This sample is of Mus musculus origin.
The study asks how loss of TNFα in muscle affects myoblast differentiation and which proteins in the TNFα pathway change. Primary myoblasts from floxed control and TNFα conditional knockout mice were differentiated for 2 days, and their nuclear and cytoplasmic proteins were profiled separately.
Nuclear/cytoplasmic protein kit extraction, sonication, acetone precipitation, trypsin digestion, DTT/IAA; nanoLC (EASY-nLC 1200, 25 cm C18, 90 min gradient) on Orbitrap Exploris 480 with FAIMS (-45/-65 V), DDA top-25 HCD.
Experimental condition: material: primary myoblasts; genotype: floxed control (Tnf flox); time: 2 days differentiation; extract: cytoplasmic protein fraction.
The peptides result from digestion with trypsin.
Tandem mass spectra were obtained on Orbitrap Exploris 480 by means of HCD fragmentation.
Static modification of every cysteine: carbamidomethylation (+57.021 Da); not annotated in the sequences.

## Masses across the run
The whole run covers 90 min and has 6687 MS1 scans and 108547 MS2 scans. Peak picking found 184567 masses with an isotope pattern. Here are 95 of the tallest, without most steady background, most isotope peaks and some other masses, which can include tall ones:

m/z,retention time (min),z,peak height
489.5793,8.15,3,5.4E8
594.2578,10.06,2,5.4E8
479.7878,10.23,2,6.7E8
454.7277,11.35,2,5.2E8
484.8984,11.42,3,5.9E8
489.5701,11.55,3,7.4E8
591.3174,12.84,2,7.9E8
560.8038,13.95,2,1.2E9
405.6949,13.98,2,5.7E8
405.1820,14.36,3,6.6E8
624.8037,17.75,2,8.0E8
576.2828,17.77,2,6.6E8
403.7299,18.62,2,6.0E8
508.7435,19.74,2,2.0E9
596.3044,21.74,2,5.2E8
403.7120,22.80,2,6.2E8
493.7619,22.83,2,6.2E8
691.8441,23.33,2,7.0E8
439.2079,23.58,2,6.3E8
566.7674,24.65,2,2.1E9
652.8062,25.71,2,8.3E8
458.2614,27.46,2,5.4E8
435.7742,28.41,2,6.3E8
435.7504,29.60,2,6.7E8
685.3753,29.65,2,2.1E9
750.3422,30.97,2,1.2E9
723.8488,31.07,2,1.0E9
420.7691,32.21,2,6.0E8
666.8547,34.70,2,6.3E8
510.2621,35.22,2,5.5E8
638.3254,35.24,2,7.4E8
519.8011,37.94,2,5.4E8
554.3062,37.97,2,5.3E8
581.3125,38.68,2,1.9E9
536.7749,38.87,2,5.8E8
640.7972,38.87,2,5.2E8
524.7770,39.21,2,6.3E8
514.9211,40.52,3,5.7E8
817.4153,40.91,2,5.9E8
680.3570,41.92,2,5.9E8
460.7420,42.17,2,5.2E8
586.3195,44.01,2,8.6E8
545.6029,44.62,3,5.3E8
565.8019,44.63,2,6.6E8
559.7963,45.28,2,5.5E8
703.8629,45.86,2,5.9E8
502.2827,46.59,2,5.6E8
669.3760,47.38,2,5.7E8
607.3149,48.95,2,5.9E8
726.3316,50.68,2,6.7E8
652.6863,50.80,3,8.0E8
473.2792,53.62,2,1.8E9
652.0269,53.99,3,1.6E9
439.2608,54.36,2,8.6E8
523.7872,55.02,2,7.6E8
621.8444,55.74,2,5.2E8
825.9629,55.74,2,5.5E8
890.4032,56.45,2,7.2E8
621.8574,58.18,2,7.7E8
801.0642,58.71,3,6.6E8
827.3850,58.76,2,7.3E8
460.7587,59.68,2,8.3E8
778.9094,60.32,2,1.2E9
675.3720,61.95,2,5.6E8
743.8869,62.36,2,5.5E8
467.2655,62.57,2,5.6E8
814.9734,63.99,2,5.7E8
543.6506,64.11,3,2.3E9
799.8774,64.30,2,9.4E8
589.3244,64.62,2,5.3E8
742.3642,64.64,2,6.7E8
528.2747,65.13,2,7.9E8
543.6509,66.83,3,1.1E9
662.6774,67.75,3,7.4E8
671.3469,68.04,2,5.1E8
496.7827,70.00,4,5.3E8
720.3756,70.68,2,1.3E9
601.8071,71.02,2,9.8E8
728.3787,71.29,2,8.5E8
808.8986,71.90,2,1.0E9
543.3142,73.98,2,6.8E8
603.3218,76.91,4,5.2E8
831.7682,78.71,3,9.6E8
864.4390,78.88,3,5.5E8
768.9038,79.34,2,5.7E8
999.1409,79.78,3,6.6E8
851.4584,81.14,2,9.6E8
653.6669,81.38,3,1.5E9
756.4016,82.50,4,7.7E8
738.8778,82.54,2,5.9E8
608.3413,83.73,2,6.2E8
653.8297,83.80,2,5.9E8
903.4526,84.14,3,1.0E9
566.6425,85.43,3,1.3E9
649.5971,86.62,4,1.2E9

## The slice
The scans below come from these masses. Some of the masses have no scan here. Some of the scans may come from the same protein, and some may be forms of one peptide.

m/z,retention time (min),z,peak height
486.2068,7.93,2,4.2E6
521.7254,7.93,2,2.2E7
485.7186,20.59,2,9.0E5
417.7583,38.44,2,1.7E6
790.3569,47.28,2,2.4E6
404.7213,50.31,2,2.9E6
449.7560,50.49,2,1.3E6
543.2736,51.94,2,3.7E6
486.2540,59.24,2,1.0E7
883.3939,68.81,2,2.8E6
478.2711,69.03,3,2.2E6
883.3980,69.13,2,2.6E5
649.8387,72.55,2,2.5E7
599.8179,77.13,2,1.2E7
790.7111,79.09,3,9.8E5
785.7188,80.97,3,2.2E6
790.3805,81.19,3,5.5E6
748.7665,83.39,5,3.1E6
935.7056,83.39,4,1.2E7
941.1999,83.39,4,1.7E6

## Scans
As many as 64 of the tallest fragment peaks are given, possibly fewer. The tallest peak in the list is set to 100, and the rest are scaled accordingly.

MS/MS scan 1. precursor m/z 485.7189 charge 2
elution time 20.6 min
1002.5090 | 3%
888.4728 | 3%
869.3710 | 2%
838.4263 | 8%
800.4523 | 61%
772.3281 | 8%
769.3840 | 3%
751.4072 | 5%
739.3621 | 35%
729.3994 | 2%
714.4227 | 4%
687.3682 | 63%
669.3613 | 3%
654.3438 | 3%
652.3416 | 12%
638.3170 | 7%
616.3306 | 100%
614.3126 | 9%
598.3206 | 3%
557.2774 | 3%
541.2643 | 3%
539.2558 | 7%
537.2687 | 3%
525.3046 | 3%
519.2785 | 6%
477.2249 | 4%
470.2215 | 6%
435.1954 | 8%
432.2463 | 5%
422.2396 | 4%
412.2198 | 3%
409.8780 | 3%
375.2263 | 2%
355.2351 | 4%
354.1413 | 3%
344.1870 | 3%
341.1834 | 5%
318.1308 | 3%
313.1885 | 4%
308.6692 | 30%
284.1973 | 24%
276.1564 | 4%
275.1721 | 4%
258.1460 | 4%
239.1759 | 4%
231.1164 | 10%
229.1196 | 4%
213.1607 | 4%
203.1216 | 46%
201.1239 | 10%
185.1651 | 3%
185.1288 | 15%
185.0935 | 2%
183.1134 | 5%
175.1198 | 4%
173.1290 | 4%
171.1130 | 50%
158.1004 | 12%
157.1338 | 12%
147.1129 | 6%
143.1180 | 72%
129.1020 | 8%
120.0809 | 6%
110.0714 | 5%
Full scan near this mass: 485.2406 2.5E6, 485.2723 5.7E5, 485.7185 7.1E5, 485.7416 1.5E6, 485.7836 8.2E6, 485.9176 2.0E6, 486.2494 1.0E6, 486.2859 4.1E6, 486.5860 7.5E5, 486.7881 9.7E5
Marked peaks:
120.0809	imm(F)
171.1130	a2
175.1198	y1
435.1954	y7^2
772.3281	y6
869.3710	y7
First choice: TPGDFYDR (0.85) or something unlisted (0.15)
Source protein: Girdin (Ccdc88a, Q5SNZ0)
Probably co-isolated: AVIAPSGVEK/2 at m/z 485.78, with y1 147.1129, y2 276.1564, b3 284.1973, b4 355.2351, y3 375.2263, y4 432.2463, y5 519.2785, y6 616.3306, y7 687.3682, y8 800.4523

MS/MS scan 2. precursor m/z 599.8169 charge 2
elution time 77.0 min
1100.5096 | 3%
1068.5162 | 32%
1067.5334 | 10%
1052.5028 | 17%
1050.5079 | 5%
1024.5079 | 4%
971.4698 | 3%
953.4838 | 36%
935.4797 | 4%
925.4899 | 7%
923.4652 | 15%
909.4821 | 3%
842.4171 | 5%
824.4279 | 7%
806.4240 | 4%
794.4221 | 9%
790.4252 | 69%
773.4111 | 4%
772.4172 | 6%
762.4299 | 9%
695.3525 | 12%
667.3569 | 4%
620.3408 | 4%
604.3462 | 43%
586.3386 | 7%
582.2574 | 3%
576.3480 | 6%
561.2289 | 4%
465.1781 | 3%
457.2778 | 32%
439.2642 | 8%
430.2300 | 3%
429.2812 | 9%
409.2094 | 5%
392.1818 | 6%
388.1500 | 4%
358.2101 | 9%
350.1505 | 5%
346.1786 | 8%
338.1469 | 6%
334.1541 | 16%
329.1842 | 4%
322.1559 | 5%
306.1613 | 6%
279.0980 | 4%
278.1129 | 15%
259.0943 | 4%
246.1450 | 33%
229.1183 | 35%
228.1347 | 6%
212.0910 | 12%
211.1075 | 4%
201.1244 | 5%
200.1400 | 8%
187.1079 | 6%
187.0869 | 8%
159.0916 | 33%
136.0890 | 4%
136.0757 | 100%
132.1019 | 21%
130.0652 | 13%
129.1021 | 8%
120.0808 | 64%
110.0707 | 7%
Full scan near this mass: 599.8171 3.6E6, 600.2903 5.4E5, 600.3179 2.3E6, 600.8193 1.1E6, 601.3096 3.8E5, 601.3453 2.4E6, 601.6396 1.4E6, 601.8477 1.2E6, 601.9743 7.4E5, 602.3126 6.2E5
Marked peaks:
120.0808	imm(F)
132.1019	y1
136.0757	imm(Y)
159.0916	imm(W)
228.1347	y2-18
229.1183	y2-17
246.1450	y2
278.1129	int. YN
306.1613	int. FW-28
322.1559	int. WY-28
329.1842	int. GTAV
334.1541	int. FW
350.1505	int. WY
358.2101	b4
392.1818	y3-17
409.2094	y3
429.2812	a5
439.2642	b5-18
457.2778	b5
576.3480	a6
586.3386	b6-18
604.3462	b6
762.4299	a7
772.4172	b7-18
790.4252	b7
925.4899	a8
935.4797	b8-18
953.4838	b8
1050.5079	b9-17
1067.5334	b9
First choice: KGTAVFWYNL (0.99)
Source protein: Prolyl 4-hydroxylase subunit alpha-1 (P4ha1, Q60715) (or a close relative)

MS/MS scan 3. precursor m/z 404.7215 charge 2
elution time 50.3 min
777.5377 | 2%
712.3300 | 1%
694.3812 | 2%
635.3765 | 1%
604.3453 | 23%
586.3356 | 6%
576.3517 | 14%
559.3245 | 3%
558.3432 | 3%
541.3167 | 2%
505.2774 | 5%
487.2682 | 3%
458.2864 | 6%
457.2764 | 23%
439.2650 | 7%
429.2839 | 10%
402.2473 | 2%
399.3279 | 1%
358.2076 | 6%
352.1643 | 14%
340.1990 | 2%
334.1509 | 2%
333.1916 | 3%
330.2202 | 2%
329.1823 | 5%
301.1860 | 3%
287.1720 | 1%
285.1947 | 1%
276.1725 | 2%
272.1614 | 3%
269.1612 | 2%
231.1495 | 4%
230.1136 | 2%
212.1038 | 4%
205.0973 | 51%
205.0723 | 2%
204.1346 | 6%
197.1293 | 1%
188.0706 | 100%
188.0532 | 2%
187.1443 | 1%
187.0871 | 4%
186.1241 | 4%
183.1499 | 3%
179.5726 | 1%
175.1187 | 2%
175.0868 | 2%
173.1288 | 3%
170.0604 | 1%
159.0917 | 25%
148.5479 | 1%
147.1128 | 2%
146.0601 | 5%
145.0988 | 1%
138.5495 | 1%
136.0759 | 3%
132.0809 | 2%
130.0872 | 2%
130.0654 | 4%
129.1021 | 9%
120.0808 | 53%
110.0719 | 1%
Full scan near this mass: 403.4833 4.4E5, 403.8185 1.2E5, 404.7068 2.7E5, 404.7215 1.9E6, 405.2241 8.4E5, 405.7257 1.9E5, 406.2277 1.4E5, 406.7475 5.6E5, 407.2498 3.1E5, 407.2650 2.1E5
Against scan 2, the neutral mass is about 390.19 Da lighter. Shared peaks include scan 2's b4, b5 and b6.
Marked peaks:
120.0808	imm(F)
159.0917	imm(W)
186.1241	b2
187.0871	y1-18
205.0973	y1
212.1038	int. GTA-18
230.1136	int. GTA
269.1612	b3-18
272.1614	int. TAV
287.1720	b3
329.1823	int. GTAV
340.1990	b4-18
352.1643	y2
358.2076	b4
429.2839	a5
439.2650	b5-18
457.2764	b5
576.3517	a6
586.3356	b6-18
604.3453	b6
First choice: KGTAVFW (0.98)
Source protein: Prolyl 4-hydroxylase subunit alpha-1 (P4ha1, Q60715) (or a close relative)

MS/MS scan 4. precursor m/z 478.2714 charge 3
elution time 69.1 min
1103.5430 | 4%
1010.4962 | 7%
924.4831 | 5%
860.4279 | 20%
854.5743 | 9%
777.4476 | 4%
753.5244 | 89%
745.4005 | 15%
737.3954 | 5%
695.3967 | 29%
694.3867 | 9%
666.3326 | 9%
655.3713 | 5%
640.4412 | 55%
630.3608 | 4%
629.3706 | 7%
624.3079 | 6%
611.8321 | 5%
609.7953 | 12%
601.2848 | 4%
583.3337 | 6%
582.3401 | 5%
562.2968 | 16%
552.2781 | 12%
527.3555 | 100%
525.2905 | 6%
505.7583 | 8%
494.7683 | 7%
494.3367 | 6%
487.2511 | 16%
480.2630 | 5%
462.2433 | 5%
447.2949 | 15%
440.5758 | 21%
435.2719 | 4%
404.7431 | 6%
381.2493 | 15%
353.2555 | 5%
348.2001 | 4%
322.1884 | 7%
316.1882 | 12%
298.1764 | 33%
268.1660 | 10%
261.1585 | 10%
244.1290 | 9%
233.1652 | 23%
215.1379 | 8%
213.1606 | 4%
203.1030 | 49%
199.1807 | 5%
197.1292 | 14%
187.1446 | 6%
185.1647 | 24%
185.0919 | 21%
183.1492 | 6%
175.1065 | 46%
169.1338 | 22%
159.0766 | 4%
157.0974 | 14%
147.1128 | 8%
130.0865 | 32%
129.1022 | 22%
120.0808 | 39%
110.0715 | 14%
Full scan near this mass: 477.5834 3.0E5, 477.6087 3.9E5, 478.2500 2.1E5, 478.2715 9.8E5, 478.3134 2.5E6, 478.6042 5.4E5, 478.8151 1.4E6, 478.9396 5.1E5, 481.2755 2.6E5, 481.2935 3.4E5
Marked peaks:
110.0715	imm(H)
129.1022	y1-18
130.0865	y1-17
147.1128	y1
183.1492	a2
244.1290	y4^2
261.1585	y2
440.5758	y11^3
462.2433	y7^2
487.2511	y4
505.7583	y8^2
562.2968	y9^2
611.8321	y10^2
624.3079	y5
737.3954	y6
1010.4962	y8
First choice: LPVLSWIHPENK (0.90)
Source protein: Myotubularin (Mtm1, Q9Z2C5)

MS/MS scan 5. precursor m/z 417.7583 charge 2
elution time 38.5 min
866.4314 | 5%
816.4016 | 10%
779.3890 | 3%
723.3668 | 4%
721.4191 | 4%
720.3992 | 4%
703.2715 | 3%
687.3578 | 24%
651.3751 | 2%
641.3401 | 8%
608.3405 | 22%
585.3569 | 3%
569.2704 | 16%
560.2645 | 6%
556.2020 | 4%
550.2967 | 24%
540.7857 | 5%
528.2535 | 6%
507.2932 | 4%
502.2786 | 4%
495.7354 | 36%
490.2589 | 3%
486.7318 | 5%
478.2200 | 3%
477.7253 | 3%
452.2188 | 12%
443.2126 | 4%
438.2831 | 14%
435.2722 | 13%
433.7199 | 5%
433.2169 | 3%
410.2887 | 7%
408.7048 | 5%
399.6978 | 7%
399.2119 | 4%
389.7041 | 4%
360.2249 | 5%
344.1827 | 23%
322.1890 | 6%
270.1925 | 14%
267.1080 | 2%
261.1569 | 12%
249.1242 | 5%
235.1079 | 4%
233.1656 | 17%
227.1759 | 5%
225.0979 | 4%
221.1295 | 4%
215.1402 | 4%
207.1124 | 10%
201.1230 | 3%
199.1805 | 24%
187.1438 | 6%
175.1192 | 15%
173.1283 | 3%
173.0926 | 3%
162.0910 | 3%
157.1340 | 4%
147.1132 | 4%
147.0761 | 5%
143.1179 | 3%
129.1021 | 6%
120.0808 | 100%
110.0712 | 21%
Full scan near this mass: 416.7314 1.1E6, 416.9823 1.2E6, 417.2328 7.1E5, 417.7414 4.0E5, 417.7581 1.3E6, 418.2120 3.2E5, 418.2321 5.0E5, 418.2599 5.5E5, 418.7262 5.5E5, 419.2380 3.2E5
Marked peaks:
120.0808	imm(F)
129.1021	y1-18
147.1132	y1
199.1805	a2
227.1759	b2
261.1569	y2
360.2249	y3
507.2932	y4
608.3405	y5
721.4191	y6
First choice: LITFVNK (0.90)
Source protein: Alpha-parvin (Parva, Q9EPC1) (or a close relative)

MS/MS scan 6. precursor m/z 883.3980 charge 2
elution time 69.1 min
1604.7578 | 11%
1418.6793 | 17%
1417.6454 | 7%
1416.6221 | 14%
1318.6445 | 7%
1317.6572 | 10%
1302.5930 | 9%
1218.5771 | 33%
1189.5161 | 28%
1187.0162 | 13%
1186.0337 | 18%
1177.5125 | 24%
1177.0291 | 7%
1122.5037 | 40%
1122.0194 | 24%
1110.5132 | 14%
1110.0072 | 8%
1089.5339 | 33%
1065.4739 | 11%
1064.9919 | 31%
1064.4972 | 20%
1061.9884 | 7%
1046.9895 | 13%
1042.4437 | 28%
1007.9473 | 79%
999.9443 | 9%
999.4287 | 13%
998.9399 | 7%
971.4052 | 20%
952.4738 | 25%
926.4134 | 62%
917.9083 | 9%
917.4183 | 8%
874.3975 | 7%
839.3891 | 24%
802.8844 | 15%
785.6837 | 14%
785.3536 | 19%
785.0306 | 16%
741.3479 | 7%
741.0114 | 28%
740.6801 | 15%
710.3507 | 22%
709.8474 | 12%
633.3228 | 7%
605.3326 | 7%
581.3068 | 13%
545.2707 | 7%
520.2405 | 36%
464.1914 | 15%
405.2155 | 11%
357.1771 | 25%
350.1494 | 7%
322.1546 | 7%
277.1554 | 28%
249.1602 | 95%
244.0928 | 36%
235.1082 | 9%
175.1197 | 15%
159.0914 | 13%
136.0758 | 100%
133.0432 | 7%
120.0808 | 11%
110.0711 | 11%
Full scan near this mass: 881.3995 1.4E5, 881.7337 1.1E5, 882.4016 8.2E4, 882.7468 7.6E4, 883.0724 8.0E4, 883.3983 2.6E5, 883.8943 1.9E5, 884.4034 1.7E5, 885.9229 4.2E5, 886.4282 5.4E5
Marked peaks:
120.0808	imm(F)
136.0758	imm(Y)
159.0914	imm(W)
175.1197	y1
244.0928	int. GEG
322.1546	a2
350.1494	b2
464.1914	b3
874.3975	parent-18^2
971.4052	y9
1042.4437	y10
1189.5161	y11
1302.5930	y12
1416.6221	y13
First choice: WYNLFASGEGDYSTR (0.80) or something unlisted (0.20)
Source protein: Prolyl 4-hydroxylase subunit alpha-1 (P4ha1, Q60715), if the peptide is right

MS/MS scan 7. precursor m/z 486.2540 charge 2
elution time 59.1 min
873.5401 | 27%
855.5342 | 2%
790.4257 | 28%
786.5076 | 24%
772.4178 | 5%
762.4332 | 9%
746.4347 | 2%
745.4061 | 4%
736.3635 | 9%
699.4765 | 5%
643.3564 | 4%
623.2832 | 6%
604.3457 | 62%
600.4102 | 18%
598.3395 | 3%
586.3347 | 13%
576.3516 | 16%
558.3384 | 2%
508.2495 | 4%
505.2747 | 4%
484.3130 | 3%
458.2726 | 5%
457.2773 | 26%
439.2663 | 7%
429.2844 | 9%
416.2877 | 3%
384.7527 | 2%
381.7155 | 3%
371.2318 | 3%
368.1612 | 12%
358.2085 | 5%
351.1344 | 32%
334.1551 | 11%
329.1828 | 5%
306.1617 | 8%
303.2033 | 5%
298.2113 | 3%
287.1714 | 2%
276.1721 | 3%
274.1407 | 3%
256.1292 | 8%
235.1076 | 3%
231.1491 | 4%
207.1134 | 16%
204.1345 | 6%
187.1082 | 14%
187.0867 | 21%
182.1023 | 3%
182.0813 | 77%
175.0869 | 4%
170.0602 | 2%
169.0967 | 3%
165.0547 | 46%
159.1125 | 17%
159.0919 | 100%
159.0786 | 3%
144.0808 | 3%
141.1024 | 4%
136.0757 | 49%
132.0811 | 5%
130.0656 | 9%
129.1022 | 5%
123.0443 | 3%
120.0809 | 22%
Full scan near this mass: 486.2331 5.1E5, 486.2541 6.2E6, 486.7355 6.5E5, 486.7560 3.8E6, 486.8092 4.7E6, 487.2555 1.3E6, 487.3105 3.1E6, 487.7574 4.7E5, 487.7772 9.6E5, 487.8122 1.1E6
Against scan 3, the neutral mass is about 163.07 Da heavier. Recurring here: scan 3's b3, b4, b5 and b6. Shifted by that mass: that scan's y1 to 368.1612 (y2 here).
Marked peaks:
120.0809	imm(F)
136.0757	imm(Y)
159.0919	imm(W)
169.0967	b2-17
182.0813	y1
287.1714	b3
306.1617	int. FW-28
329.1828	int. GTAV
334.1551	int. FW
358.2085	b4
368.1612	y2
429.2844	a5
439.2663	b5-18
457.2773	b5
576.3516	a6
586.3347	b6-18
604.3457	b6
762.4332	a7
772.4178	b7-18
790.4257	b7
First choice: KGTAVFWY (0.98)
Source protein: Prolyl 4-hydroxylase subunit alpha-1 (P4ha1, Q60715) (or a close relative)

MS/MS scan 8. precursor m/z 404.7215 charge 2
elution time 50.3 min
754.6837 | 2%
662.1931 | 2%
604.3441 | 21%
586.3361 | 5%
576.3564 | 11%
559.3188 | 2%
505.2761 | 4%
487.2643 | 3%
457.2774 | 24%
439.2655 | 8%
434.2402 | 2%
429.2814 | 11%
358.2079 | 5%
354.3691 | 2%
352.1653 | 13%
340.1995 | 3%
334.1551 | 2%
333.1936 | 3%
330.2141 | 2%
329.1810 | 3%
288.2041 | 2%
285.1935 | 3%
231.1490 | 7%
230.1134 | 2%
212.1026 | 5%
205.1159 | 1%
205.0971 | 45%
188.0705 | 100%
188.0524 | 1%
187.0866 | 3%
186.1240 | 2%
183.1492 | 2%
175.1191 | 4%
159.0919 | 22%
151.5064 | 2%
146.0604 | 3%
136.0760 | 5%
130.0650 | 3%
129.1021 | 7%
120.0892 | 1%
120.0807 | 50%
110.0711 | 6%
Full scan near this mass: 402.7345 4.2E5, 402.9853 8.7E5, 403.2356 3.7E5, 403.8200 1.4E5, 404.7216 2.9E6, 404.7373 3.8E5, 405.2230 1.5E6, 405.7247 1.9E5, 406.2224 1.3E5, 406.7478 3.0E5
The same precursor as scan 3 and at about the same time. Recurring here: scan 3's b2, b4, b5, b6, y1 and y2.
Marked peaks:
120.0807	imm(F)
159.0919	imm(W)
186.1240	b2
187.0866	y1-18
205.0971	y1
212.1026	int. GTA-18
230.1134	int. GTA
329.1810	int. GTAV
330.2141	a4
334.1551	y2-18
340.1995	b4-18
352.1653	y2
358.2079	b4
429.2814	a5
439.2655	b5-18
457.2774	b5
586.3361	b6-18
604.3441	b6
First choice: KGTAVFW (0.95)
Source protein: Prolyl 4-hydroxylase subunit alpha-1 (P4ha1, Q60715) (or a close relative)

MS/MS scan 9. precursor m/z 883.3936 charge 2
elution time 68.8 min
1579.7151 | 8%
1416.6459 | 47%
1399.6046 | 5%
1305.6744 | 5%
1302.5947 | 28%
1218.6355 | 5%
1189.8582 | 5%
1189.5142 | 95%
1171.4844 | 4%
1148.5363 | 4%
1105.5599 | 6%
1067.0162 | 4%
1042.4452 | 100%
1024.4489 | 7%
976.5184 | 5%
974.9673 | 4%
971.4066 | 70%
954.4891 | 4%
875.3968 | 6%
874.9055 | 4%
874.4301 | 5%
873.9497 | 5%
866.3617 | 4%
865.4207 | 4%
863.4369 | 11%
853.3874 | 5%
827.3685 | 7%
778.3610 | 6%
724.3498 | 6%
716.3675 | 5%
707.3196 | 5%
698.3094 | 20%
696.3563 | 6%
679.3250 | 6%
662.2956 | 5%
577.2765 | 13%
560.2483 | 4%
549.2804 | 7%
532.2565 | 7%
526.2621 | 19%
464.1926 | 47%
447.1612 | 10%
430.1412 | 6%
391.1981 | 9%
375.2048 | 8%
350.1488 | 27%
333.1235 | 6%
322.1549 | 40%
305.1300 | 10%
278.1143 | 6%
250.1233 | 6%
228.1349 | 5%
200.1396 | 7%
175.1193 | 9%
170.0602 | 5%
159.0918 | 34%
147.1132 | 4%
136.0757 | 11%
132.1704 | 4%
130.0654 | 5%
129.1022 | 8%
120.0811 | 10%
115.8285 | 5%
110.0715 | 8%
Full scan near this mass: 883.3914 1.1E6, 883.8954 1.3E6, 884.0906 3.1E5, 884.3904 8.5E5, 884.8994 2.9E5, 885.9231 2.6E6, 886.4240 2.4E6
Marked peaks:
120.0811	imm(F)
136.0757	imm(Y)
159.0918	imm(W)
175.1193	y1
200.1396	int. NL-28
228.1349	int. NL
278.1143	int. YN
322.1549	a2
350.1488	b2
375.2048	int. NLF
391.1981	int. YNL
447.1612	b3-17
464.1926	b3
526.2621	y4
549.2804	a4
560.2483	b4-17
577.2765	b4
698.3094	y6
707.3196	b5-17
724.3498	b5
778.3610	b6-17
866.3617	y8-18
971.4066	y9
1042.4452	y10
1189.5142	y11
1302.5947	y12
1399.6046	y13-17
1416.6459	y13
1579.7151	y14
First choice: WYNLFASGEGDYSTR (0.99)
Source protein: Prolyl 4-hydroxylase subunit alpha-1 (P4ha1, Q60715)

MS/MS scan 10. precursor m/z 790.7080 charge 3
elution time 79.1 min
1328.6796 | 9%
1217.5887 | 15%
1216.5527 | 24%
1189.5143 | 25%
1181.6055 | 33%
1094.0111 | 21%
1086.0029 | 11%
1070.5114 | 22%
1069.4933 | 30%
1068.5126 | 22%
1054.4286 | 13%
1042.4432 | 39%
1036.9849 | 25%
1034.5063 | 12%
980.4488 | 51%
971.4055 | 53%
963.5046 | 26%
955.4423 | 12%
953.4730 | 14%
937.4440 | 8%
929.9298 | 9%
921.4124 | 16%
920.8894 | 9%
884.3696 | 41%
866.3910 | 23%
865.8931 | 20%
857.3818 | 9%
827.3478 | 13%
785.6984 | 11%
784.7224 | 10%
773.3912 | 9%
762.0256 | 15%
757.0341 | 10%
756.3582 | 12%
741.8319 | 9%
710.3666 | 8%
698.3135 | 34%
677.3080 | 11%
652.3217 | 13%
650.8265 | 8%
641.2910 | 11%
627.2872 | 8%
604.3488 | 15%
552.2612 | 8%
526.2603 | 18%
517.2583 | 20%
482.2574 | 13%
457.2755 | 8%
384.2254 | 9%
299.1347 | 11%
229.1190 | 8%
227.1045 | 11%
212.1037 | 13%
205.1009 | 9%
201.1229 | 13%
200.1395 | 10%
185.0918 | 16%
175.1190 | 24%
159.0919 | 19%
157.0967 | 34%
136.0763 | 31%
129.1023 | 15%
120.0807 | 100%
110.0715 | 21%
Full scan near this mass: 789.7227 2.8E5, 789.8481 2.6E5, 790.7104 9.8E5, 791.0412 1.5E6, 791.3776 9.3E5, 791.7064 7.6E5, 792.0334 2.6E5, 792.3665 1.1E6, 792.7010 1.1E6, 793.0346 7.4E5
Against scan 9, the neutral mass is about 604.33 Da heavier. Recurring here: scan 9's y1, y4, y6, y9, y10 and y11. Shifted by that mass: scan 9's b3 to 1068.5126 (b9 here), b4 to 1181.6055 (b10 here), b5 to 1328.6796 (b11 here).
Marked peaks:
120.0807	imm(F)
136.0763	imm(Y)
159.0919	imm(W)
175.1190	y1
201.1229	int. N[+0.9840]L-28
229.1190	int. N[+0.9840]L
457.2755	b5
526.2603	y4
604.3488	b6
641.2910	y5
698.3135	y6
773.3912	b7-17
827.3478	y7
884.3696	y8
953.4730	b8
971.4055	y9
1042.4432	y10
1068.5126	b9
1181.6055	b10
1189.5143	y11
1328.6796	b11
First choice: KGTAVFWYN[+0.9840]LFASGEGDYSTR (0.95)
Source protein: Prolyl 4-hydroxylase subunit alpha-1 (P4ha1, Q60715)

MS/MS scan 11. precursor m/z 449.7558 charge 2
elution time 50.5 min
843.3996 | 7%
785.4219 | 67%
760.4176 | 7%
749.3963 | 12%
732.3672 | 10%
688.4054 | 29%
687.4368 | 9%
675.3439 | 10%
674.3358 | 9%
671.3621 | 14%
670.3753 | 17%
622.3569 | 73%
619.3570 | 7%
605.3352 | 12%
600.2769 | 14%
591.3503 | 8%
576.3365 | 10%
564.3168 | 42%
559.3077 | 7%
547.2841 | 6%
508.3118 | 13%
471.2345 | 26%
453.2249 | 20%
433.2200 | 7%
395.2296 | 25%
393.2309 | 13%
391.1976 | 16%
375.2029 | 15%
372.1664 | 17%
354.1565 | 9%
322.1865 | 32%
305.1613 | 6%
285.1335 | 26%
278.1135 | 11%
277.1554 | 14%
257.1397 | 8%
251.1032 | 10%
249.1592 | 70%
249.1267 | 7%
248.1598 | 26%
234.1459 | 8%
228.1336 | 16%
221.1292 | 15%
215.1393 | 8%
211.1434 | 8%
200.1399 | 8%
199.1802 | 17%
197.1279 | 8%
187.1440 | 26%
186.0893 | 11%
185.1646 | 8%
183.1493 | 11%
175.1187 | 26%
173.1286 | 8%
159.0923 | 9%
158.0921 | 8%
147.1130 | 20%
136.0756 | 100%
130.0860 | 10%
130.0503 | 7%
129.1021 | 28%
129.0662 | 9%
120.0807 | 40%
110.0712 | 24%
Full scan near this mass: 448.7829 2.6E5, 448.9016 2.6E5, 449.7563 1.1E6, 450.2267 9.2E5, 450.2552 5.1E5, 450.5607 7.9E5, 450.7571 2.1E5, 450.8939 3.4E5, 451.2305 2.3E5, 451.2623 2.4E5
Marked peaks:
120.0807	imm(F)
129.1021	y1-18
130.0860	y1-17
136.0756	imm(Y)
147.1130	y1
200.1399	int. NL-28
228.1336	int. NL
248.1598	y2
249.1592	a2
277.1554	b2
278.1135	int. YN
375.2029	int. NLF
391.1976	b3
395.2296	y3
508.3118	y4
605.3352	y5-17
622.3569	y5
785.4219	y6
First choice: LYNLFTK (0.99)
Source protein: Alpha-parvin (Parva, Q9EPC1)

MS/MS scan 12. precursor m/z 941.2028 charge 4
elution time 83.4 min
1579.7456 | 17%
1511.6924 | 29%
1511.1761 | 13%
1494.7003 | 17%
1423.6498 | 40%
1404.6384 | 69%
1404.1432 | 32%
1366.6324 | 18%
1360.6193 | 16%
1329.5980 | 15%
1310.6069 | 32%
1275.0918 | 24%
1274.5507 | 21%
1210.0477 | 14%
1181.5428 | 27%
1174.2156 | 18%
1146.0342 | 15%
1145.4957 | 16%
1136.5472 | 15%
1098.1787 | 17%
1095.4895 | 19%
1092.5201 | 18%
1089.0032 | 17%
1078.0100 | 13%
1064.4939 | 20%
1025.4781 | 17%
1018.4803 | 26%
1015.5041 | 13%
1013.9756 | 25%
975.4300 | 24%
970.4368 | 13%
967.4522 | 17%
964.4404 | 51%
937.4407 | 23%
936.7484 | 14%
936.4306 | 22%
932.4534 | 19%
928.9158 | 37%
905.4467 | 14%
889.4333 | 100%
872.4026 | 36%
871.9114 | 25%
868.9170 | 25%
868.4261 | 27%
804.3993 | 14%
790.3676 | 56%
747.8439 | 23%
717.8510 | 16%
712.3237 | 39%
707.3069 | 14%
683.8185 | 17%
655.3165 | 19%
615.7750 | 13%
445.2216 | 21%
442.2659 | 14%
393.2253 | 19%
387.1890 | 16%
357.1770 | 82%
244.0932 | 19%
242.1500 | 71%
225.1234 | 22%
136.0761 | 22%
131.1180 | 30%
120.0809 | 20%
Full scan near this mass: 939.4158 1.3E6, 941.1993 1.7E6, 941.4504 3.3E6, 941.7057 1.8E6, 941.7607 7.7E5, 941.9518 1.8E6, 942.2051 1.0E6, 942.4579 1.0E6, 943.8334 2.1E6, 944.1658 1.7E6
Marked peaks:
120.0809	imm(F)
136.0761	imm(Y)
225.1234	b2-17
242.1500	b2
244.0932	int. QD
357.1770	b3
387.1890	int. DLTG
393.2253	y3
445.2216	y7^2
655.3165	y5
683.8185	y11^2
712.3237	y12^2
790.3676	y14^2
871.9114	y15^2
872.4026	y7-17
889.4333	y7
928.9158	y16^2
936.4306	y25^3
964.4404	y17^2
1013.9756	y18^2
1018.4803	y8
1064.4939	y29^3
1078.0100	y19^2
1098.1787	y30^3
1174.2156	y32^3
1181.5428	y9
1210.0477	y21^2
1360.6193	y24^2
1366.6324	y11
1404.1432	y25^2
1404.6384	y25^2 isotope
1423.6498	y12
1494.7003	b14
1511.1761	y27^2
1579.7456	y14
First choice: IQDLTGLDVSTAEELQVANYGVGGQYEPHFDFAR, carrying a sodium ion in place of a proton (+21.982 Da) at an undetermined site (0.90)
Source protein: Prolyl 4-hydroxylase subunit alpha-1 (P4ha1, Q60715)

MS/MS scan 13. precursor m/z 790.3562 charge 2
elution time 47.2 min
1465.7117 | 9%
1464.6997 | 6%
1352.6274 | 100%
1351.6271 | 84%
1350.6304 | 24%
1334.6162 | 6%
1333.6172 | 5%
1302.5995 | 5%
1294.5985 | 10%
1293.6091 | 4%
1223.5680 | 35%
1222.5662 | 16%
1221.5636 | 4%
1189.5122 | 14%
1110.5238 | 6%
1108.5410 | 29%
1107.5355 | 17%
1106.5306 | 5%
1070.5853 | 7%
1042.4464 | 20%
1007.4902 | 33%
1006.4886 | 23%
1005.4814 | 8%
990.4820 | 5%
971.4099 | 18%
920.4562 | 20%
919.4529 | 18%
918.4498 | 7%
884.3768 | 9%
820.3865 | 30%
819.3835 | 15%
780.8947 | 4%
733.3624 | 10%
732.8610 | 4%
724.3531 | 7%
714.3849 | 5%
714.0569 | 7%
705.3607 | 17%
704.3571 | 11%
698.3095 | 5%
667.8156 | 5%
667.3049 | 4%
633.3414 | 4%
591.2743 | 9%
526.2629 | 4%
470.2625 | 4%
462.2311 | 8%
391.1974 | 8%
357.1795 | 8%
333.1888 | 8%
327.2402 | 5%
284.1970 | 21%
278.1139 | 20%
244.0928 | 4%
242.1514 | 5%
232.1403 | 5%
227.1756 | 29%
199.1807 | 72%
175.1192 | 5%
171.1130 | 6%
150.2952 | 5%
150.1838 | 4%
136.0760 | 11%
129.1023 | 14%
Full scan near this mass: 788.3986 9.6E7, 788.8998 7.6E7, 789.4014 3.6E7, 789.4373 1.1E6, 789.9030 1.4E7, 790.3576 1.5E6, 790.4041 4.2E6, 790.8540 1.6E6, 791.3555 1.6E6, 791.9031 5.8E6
Compared with scan 9, the neutral mass is about 186.07 Da lighter. Shared peaks include that scan's y1, y4, y6, y9, y10, y11 and y12. Shifted by that mass: that scan's b3 to 278.1139 (b2 here), b4 to 391.1974 (b3 here).
Marked peaks:
136.0760	imm(Y)
175.1192	y1
278.1139	b2
391.1974	b3
526.2629	y4
698.3095	y6
884.3768	y8
971.4099	y9
1042.4464	y10
1189.5122	y11
1302.5995	y12
First choice: YNLFASGEGDYSTR (0.90)
Source protein: Prolyl 4-hydroxylase subunit alpha-1 (P4ha1, Q60715)

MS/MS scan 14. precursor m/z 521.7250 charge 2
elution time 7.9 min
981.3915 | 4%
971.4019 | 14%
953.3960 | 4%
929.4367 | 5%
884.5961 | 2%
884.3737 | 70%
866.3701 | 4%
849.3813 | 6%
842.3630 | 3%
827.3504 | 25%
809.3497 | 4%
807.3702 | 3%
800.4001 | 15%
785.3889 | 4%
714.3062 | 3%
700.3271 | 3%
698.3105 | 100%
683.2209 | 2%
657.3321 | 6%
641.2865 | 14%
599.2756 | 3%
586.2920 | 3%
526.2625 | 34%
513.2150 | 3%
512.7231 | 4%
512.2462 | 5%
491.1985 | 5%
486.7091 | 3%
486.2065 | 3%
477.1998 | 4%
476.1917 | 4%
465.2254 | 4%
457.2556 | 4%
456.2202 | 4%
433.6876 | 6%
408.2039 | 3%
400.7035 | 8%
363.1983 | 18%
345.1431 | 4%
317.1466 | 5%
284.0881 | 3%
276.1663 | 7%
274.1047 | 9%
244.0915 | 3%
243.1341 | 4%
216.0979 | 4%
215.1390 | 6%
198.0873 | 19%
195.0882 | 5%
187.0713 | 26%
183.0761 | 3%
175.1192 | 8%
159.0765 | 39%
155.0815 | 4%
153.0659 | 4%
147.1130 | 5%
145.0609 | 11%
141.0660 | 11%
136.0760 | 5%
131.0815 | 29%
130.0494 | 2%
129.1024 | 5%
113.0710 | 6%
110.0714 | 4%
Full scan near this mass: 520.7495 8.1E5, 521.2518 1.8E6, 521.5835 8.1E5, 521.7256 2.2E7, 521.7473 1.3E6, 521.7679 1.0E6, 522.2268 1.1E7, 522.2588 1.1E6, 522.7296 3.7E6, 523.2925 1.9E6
Relative to scan 13, this peptide measures about 537.26 Da lighter. Recurring here: scan 13's y1, y4, y6, y8 and y9.
Marked peaks:
131.0815	a2
136.0760	imm(Y)
141.0660	b2-18
145.0609	int. SG
159.0765	b2
175.1192	y1
187.0713	int. GE
198.0873	b3-18
216.0979	b3
244.0915	int. GEG
274.1047	int. SGE
276.1663	y2
317.1466	a4
345.1431	b4
363.1983	y3
433.6876	y8-18^2
477.1998	y9-18^2
486.2065	y9^2
486.7091	y9^2 isotope
512.7231	parent-18^2
513.2150	parent-17^2
526.2625	y4
641.2865	y5
698.3105	y6
809.3497	y7-18
827.3504	y7
866.3701	y8-18
884.3737	y8
953.3960	y9-18
971.4019	y9
First choice: ASGEGDYSTR (0.99)
Source protein: Prolyl 4-hydroxylase subunit alpha-1 (P4ha1, Q60715)

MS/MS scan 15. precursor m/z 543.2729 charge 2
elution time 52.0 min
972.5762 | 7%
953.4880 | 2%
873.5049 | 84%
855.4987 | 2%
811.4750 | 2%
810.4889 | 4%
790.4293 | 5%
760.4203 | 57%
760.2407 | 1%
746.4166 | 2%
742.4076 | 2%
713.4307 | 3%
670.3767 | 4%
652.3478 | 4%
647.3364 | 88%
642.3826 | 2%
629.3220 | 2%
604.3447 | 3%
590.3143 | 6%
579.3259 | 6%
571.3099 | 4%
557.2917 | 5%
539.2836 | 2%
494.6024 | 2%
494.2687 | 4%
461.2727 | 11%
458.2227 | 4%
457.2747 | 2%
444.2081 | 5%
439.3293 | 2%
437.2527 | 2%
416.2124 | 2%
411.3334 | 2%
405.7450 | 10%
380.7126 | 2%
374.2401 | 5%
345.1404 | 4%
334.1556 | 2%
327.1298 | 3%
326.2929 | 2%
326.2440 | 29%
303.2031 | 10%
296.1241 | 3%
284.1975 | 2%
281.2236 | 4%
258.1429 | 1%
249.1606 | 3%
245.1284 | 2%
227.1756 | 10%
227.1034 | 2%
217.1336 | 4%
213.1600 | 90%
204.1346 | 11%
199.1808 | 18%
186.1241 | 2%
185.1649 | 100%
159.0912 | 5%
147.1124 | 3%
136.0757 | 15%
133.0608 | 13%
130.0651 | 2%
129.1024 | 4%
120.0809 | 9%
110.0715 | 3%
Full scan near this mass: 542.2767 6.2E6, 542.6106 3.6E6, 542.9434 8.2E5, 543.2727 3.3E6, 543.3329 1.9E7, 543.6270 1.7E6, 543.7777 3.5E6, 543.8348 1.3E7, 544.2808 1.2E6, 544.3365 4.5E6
Marked peaks:
120.0809	imm(F)
133.0608	y1
136.0757	imm(Y)
159.0912	imm(W)
186.1241	b2
296.1241	y2
457.2747	b5
604.3447	b6
790.4293	b7
953.4880	b8
First choice: KGTAVFWYN (0.45) or something unlisted (0.55)
Source protein: Prolyl 4-hydroxylase subunit alpha-1 (P4ha1, Q60715) (or a close relative), if the peptide is right

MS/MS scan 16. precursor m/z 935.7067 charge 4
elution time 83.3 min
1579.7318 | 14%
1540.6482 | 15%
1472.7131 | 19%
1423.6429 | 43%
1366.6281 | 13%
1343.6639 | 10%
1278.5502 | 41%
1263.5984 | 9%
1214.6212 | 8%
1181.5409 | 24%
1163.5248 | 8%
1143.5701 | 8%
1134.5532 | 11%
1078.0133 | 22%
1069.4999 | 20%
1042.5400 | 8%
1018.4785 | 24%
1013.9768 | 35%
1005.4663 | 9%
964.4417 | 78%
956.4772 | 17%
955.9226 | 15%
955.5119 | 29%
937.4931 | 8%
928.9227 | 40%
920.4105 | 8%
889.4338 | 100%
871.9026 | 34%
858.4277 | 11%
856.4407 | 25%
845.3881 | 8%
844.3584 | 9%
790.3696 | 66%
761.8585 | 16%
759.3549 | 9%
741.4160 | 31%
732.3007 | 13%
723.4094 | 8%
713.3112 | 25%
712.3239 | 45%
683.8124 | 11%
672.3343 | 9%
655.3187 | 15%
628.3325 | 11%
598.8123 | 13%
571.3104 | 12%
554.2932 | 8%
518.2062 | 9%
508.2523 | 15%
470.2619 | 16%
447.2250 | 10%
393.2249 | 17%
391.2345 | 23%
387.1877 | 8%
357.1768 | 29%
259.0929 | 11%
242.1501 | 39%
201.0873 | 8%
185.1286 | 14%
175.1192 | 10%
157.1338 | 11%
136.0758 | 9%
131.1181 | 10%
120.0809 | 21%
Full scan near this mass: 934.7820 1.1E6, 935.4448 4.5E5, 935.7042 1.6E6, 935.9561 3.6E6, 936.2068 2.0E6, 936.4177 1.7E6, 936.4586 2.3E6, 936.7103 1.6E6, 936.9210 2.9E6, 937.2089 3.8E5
Against scan 12, this peptide measures about 21.98 Da lighter. The peaks in common include that scan's y12^2, y14, y14^2, y15^2, y16^2, y17^2, y18^2 and y19^2. Moved by the same mass: scan 12's b14 to 1472.7131.
Marked peaks:
120.0809	imm(F)
136.0758	imm(Y)
175.1192	y1
201.0873	int. AE
242.1501	b2
259.0929	int. EE
357.1768	b3
387.1877	int. DLTG
393.2249	y3
470.2619	b4
508.2523	y4
571.3104	b5
628.3325	b6
655.3187	y5
683.8124	y11^2
712.3239	y12^2
723.4094	b7-18
741.4160	b7
761.8585	y13^2
790.3696	y14^2
856.4407	b8
871.9026	y15^2
889.4338	y7
920.4105	y16-17^2
928.9227	y16^2
937.4931	b9-18
955.5119	b9
955.9226	y17-17^2
964.4417	y17^2
1005.4663	y18-17^2
1013.9768	y18^2
1018.4785	y8
1042.5400	b10
1069.4999	y19-17^2
1078.0133	y19^2
1134.5532	y20^2
1163.5248	y9-18
1181.5409	y9
1214.6212	b12
1263.5984	y22^2
1343.6639	b13
1366.6281	y11
1423.6429	y12
1472.7131	b14
1579.7318	y14
First choice: IQDLTGLDVSTAEELQVANYGVGGQYEPHFDFAR (0.99)
Source protein: Prolyl 4-hydroxylase subunit alpha-1 (P4ha1, Q60715)

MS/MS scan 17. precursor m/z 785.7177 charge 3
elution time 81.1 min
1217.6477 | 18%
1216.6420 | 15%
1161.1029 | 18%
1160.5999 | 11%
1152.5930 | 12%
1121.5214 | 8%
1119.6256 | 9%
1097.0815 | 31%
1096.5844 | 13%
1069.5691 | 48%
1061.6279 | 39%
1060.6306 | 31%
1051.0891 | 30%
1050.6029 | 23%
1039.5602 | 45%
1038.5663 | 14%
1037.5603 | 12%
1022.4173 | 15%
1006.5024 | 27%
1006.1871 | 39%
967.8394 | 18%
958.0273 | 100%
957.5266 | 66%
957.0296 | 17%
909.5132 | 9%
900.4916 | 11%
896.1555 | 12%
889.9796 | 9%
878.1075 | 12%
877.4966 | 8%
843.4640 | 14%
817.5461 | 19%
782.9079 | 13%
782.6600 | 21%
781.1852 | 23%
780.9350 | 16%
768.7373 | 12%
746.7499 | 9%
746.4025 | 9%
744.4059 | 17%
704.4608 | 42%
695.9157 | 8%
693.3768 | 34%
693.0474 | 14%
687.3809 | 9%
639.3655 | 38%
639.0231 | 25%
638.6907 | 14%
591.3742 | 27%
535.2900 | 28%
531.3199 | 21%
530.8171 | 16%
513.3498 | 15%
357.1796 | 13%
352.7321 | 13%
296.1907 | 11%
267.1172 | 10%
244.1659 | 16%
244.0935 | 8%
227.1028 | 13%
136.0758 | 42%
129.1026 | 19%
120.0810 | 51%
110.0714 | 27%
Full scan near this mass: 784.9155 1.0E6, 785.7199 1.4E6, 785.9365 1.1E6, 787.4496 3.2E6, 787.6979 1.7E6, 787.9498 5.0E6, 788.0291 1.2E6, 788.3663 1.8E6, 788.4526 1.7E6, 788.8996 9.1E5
Marked peaks:
120.0810	imm(F)
129.1026	y1-18
136.0758	imm(Y)
244.1659	y2
267.1172	a2
535.2900	y10^2
687.3809	y6
744.4059	y7
843.4640	y8
1022.4173	b11-18
1069.5691	y10
1216.6420	y11
1217.6477	y11 isotope
First choice: YMSDVSAGGATVFPEVGASVWPK (0.90)
Source protein: Prolyl 4-hydroxylase subunit alpha-1 (P4ha1, Q60715)

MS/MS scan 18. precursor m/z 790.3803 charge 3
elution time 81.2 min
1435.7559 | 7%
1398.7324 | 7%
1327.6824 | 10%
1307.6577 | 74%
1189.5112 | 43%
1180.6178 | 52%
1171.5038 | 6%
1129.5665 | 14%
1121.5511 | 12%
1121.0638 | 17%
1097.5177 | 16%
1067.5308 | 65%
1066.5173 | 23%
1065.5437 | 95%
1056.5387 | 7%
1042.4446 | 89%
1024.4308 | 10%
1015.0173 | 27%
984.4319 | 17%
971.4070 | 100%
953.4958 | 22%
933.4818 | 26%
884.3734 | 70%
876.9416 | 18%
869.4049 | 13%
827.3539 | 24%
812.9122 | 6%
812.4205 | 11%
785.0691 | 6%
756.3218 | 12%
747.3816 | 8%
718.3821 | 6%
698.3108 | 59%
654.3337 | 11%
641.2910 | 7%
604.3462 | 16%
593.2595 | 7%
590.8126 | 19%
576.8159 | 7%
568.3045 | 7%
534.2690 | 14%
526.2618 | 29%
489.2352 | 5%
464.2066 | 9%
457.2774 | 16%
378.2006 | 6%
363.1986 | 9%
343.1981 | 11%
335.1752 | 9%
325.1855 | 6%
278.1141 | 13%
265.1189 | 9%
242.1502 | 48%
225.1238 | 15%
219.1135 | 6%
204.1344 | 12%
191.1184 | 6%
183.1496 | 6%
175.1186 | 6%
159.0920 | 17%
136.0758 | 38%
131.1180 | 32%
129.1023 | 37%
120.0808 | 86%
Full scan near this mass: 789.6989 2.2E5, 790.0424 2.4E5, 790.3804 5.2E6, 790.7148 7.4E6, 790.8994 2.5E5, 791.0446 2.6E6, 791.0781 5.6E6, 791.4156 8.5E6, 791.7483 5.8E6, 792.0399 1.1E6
Relative to scan 10, the neutral mass is about 0.98 Da lighter. The peaks in common include scan 10's y4, y5, y6, y7, y8, y9, y10 and y11. Shifted by that mass: scan 10's b9 to 1067.5308, b10 to 1180.6178, b11 to 1327.6824.
Marked peaks:
120.0808	imm(F)
136.0758	imm(Y)
159.0920	imm(W)
175.1186	y1
191.1184	int. FA-28
219.1135	int. FA
278.1141	int. YN
363.1986	y3
457.2774	b5
526.2618	y4
534.2690	b9^2
590.8126	b10^2
604.3462	b6
641.2910	y5
698.3108	y6
827.3539	y7
884.3734	y8
953.4958	b8
971.4070	y9
1024.4308	y10-18
1042.4446	y10
1067.5308	b9
1171.5038	y11-18
1180.6178	b10
1189.5112	y11
1327.6824	b11
1398.7324	b12
First choice: KGTAVFWYNLFASGEGDYSTR (0.99)
Source protein: Prolyl 4-hydroxylase subunit alpha-1 (P4ha1, Q60715)
Probably co-isolated: IQTYLESTKPIIDLYEEMGK/3 at m/z 791.07, with y2 204.1344, b2 242.1502, y3 335.1752, b3 343.1981, y5 593.2595, y6 756.3218, y7 869.4049, y8 984.4319, y9 1097.5177, y11 1307.6577, y12 1435.7559

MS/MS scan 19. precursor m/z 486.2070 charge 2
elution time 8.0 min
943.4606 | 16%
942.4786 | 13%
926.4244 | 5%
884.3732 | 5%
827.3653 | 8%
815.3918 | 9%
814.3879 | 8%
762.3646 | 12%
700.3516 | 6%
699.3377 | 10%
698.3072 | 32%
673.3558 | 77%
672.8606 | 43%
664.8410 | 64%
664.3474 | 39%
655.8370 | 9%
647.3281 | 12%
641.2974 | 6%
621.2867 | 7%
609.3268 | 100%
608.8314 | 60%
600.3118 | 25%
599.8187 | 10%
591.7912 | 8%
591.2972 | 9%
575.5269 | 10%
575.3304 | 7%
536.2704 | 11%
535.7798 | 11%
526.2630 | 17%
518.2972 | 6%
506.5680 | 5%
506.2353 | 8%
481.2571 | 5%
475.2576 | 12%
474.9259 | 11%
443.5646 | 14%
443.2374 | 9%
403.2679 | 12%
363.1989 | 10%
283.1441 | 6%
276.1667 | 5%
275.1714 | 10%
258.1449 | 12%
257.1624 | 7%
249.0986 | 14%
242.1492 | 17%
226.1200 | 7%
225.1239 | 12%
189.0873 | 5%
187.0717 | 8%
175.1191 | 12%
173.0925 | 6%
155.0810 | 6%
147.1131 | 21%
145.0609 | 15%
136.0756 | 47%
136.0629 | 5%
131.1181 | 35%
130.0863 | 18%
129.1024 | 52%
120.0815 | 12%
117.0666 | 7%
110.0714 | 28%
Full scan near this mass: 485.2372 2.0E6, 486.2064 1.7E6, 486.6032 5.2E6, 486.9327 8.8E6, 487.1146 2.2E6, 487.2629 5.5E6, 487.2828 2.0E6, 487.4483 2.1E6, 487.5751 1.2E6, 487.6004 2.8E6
Against scan 14, this peptide measures about 71.04 Da lighter. The two peak together, so the shorter may have broken off the longer in the ion source. Shared peaks include that scan's y1, y2, y3, y4, y6 and y8. Shifted by that mass: scan 14's b3 to 145.0609 (b2 here).
Marked peaks:
117.0666	a2
136.0756	imm(Y)
145.0609	b2
175.1191	y1
276.1667	y2
363.1989	y3
526.2630	y4
698.3072	y6
884.3732	y8
First choice: SGEGDYSTR (0.90)
Source protein: Prolyl 4-hydroxylase subunit alpha-1 (P4ha1, Q60715)

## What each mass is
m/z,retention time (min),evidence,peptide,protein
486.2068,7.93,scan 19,SGEGDYSTR,P4ha1
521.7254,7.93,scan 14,ASGEGDYSTR,P4ha1
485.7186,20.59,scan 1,TPGDFYDR,Ccdc88a
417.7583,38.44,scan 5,LITFVNK,Parva (or a close relative)
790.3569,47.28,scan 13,YNLFASGEGDYSTR,P4ha1
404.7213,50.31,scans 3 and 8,KGTAVFW,P4ha1 (or a close relative)
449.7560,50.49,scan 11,LYNLFTK,Parva
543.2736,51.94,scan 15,KGTAVFWYN (only a guess),"P4ha1 (or a close relative), if the peptide is right"
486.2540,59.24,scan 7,KGTAVFWY,P4ha1 (or a close relative)
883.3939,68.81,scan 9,WYNLFASGEGDYSTR,P4ha1
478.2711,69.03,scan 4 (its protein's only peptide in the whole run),LPVLSWIHPENK,Mtm1 (rests on one peptide)
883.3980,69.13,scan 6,WYNLFASGEGDYSTR (uncertain),"P4ha1, if the peptide is right"
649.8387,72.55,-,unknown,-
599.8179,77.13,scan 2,KGTAVFWYNL,P4ha1 (or a close relative)
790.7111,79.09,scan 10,KGTAVFWYN[+0.9840]LFASGEGDYSTR,P4ha1
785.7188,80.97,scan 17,YMSDVSAGGATVFPEVGASVWPK,P4ha1
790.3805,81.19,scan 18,KGTAVFWYNLFASGEGDYSTR,P4ha1
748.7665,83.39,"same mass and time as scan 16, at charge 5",IQDLTGLDVSTAEELQVANYGVGGQYEPHFDFAR,P4ha1
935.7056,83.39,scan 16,IQDLTGLDVSTAEELQVANYGVGGQYEPHFDFAR,P4ha1
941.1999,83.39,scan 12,"IQDLTGLDVSTAEELQVANYGVGGQYEPHFDFAR, carrying a sodium ion in place of a proton (+21.982 Da) at an undetermined site",P4ha1

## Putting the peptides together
- Scans 2, 3, 7, 8, 9, 10, 12, 13, 14, 16, 17, 18 and 19: 10 peptides of Prolyl 4-hydroxylase subunit alpha-1 (P4ha1, Q60715). These scans cover residues 401-434 and 456-499 of its 534 residues. 3 of the peptides could also come from a close relative. Scans 6 and 15 may belong here too.
- Scans 5 and 11: 2 peptides of Alpha-parvin (Parva, Q9EPC1). These scans cover residues 268-274 and 361-367 of its 372 residues. 1 of the peptides could also come from a close relative.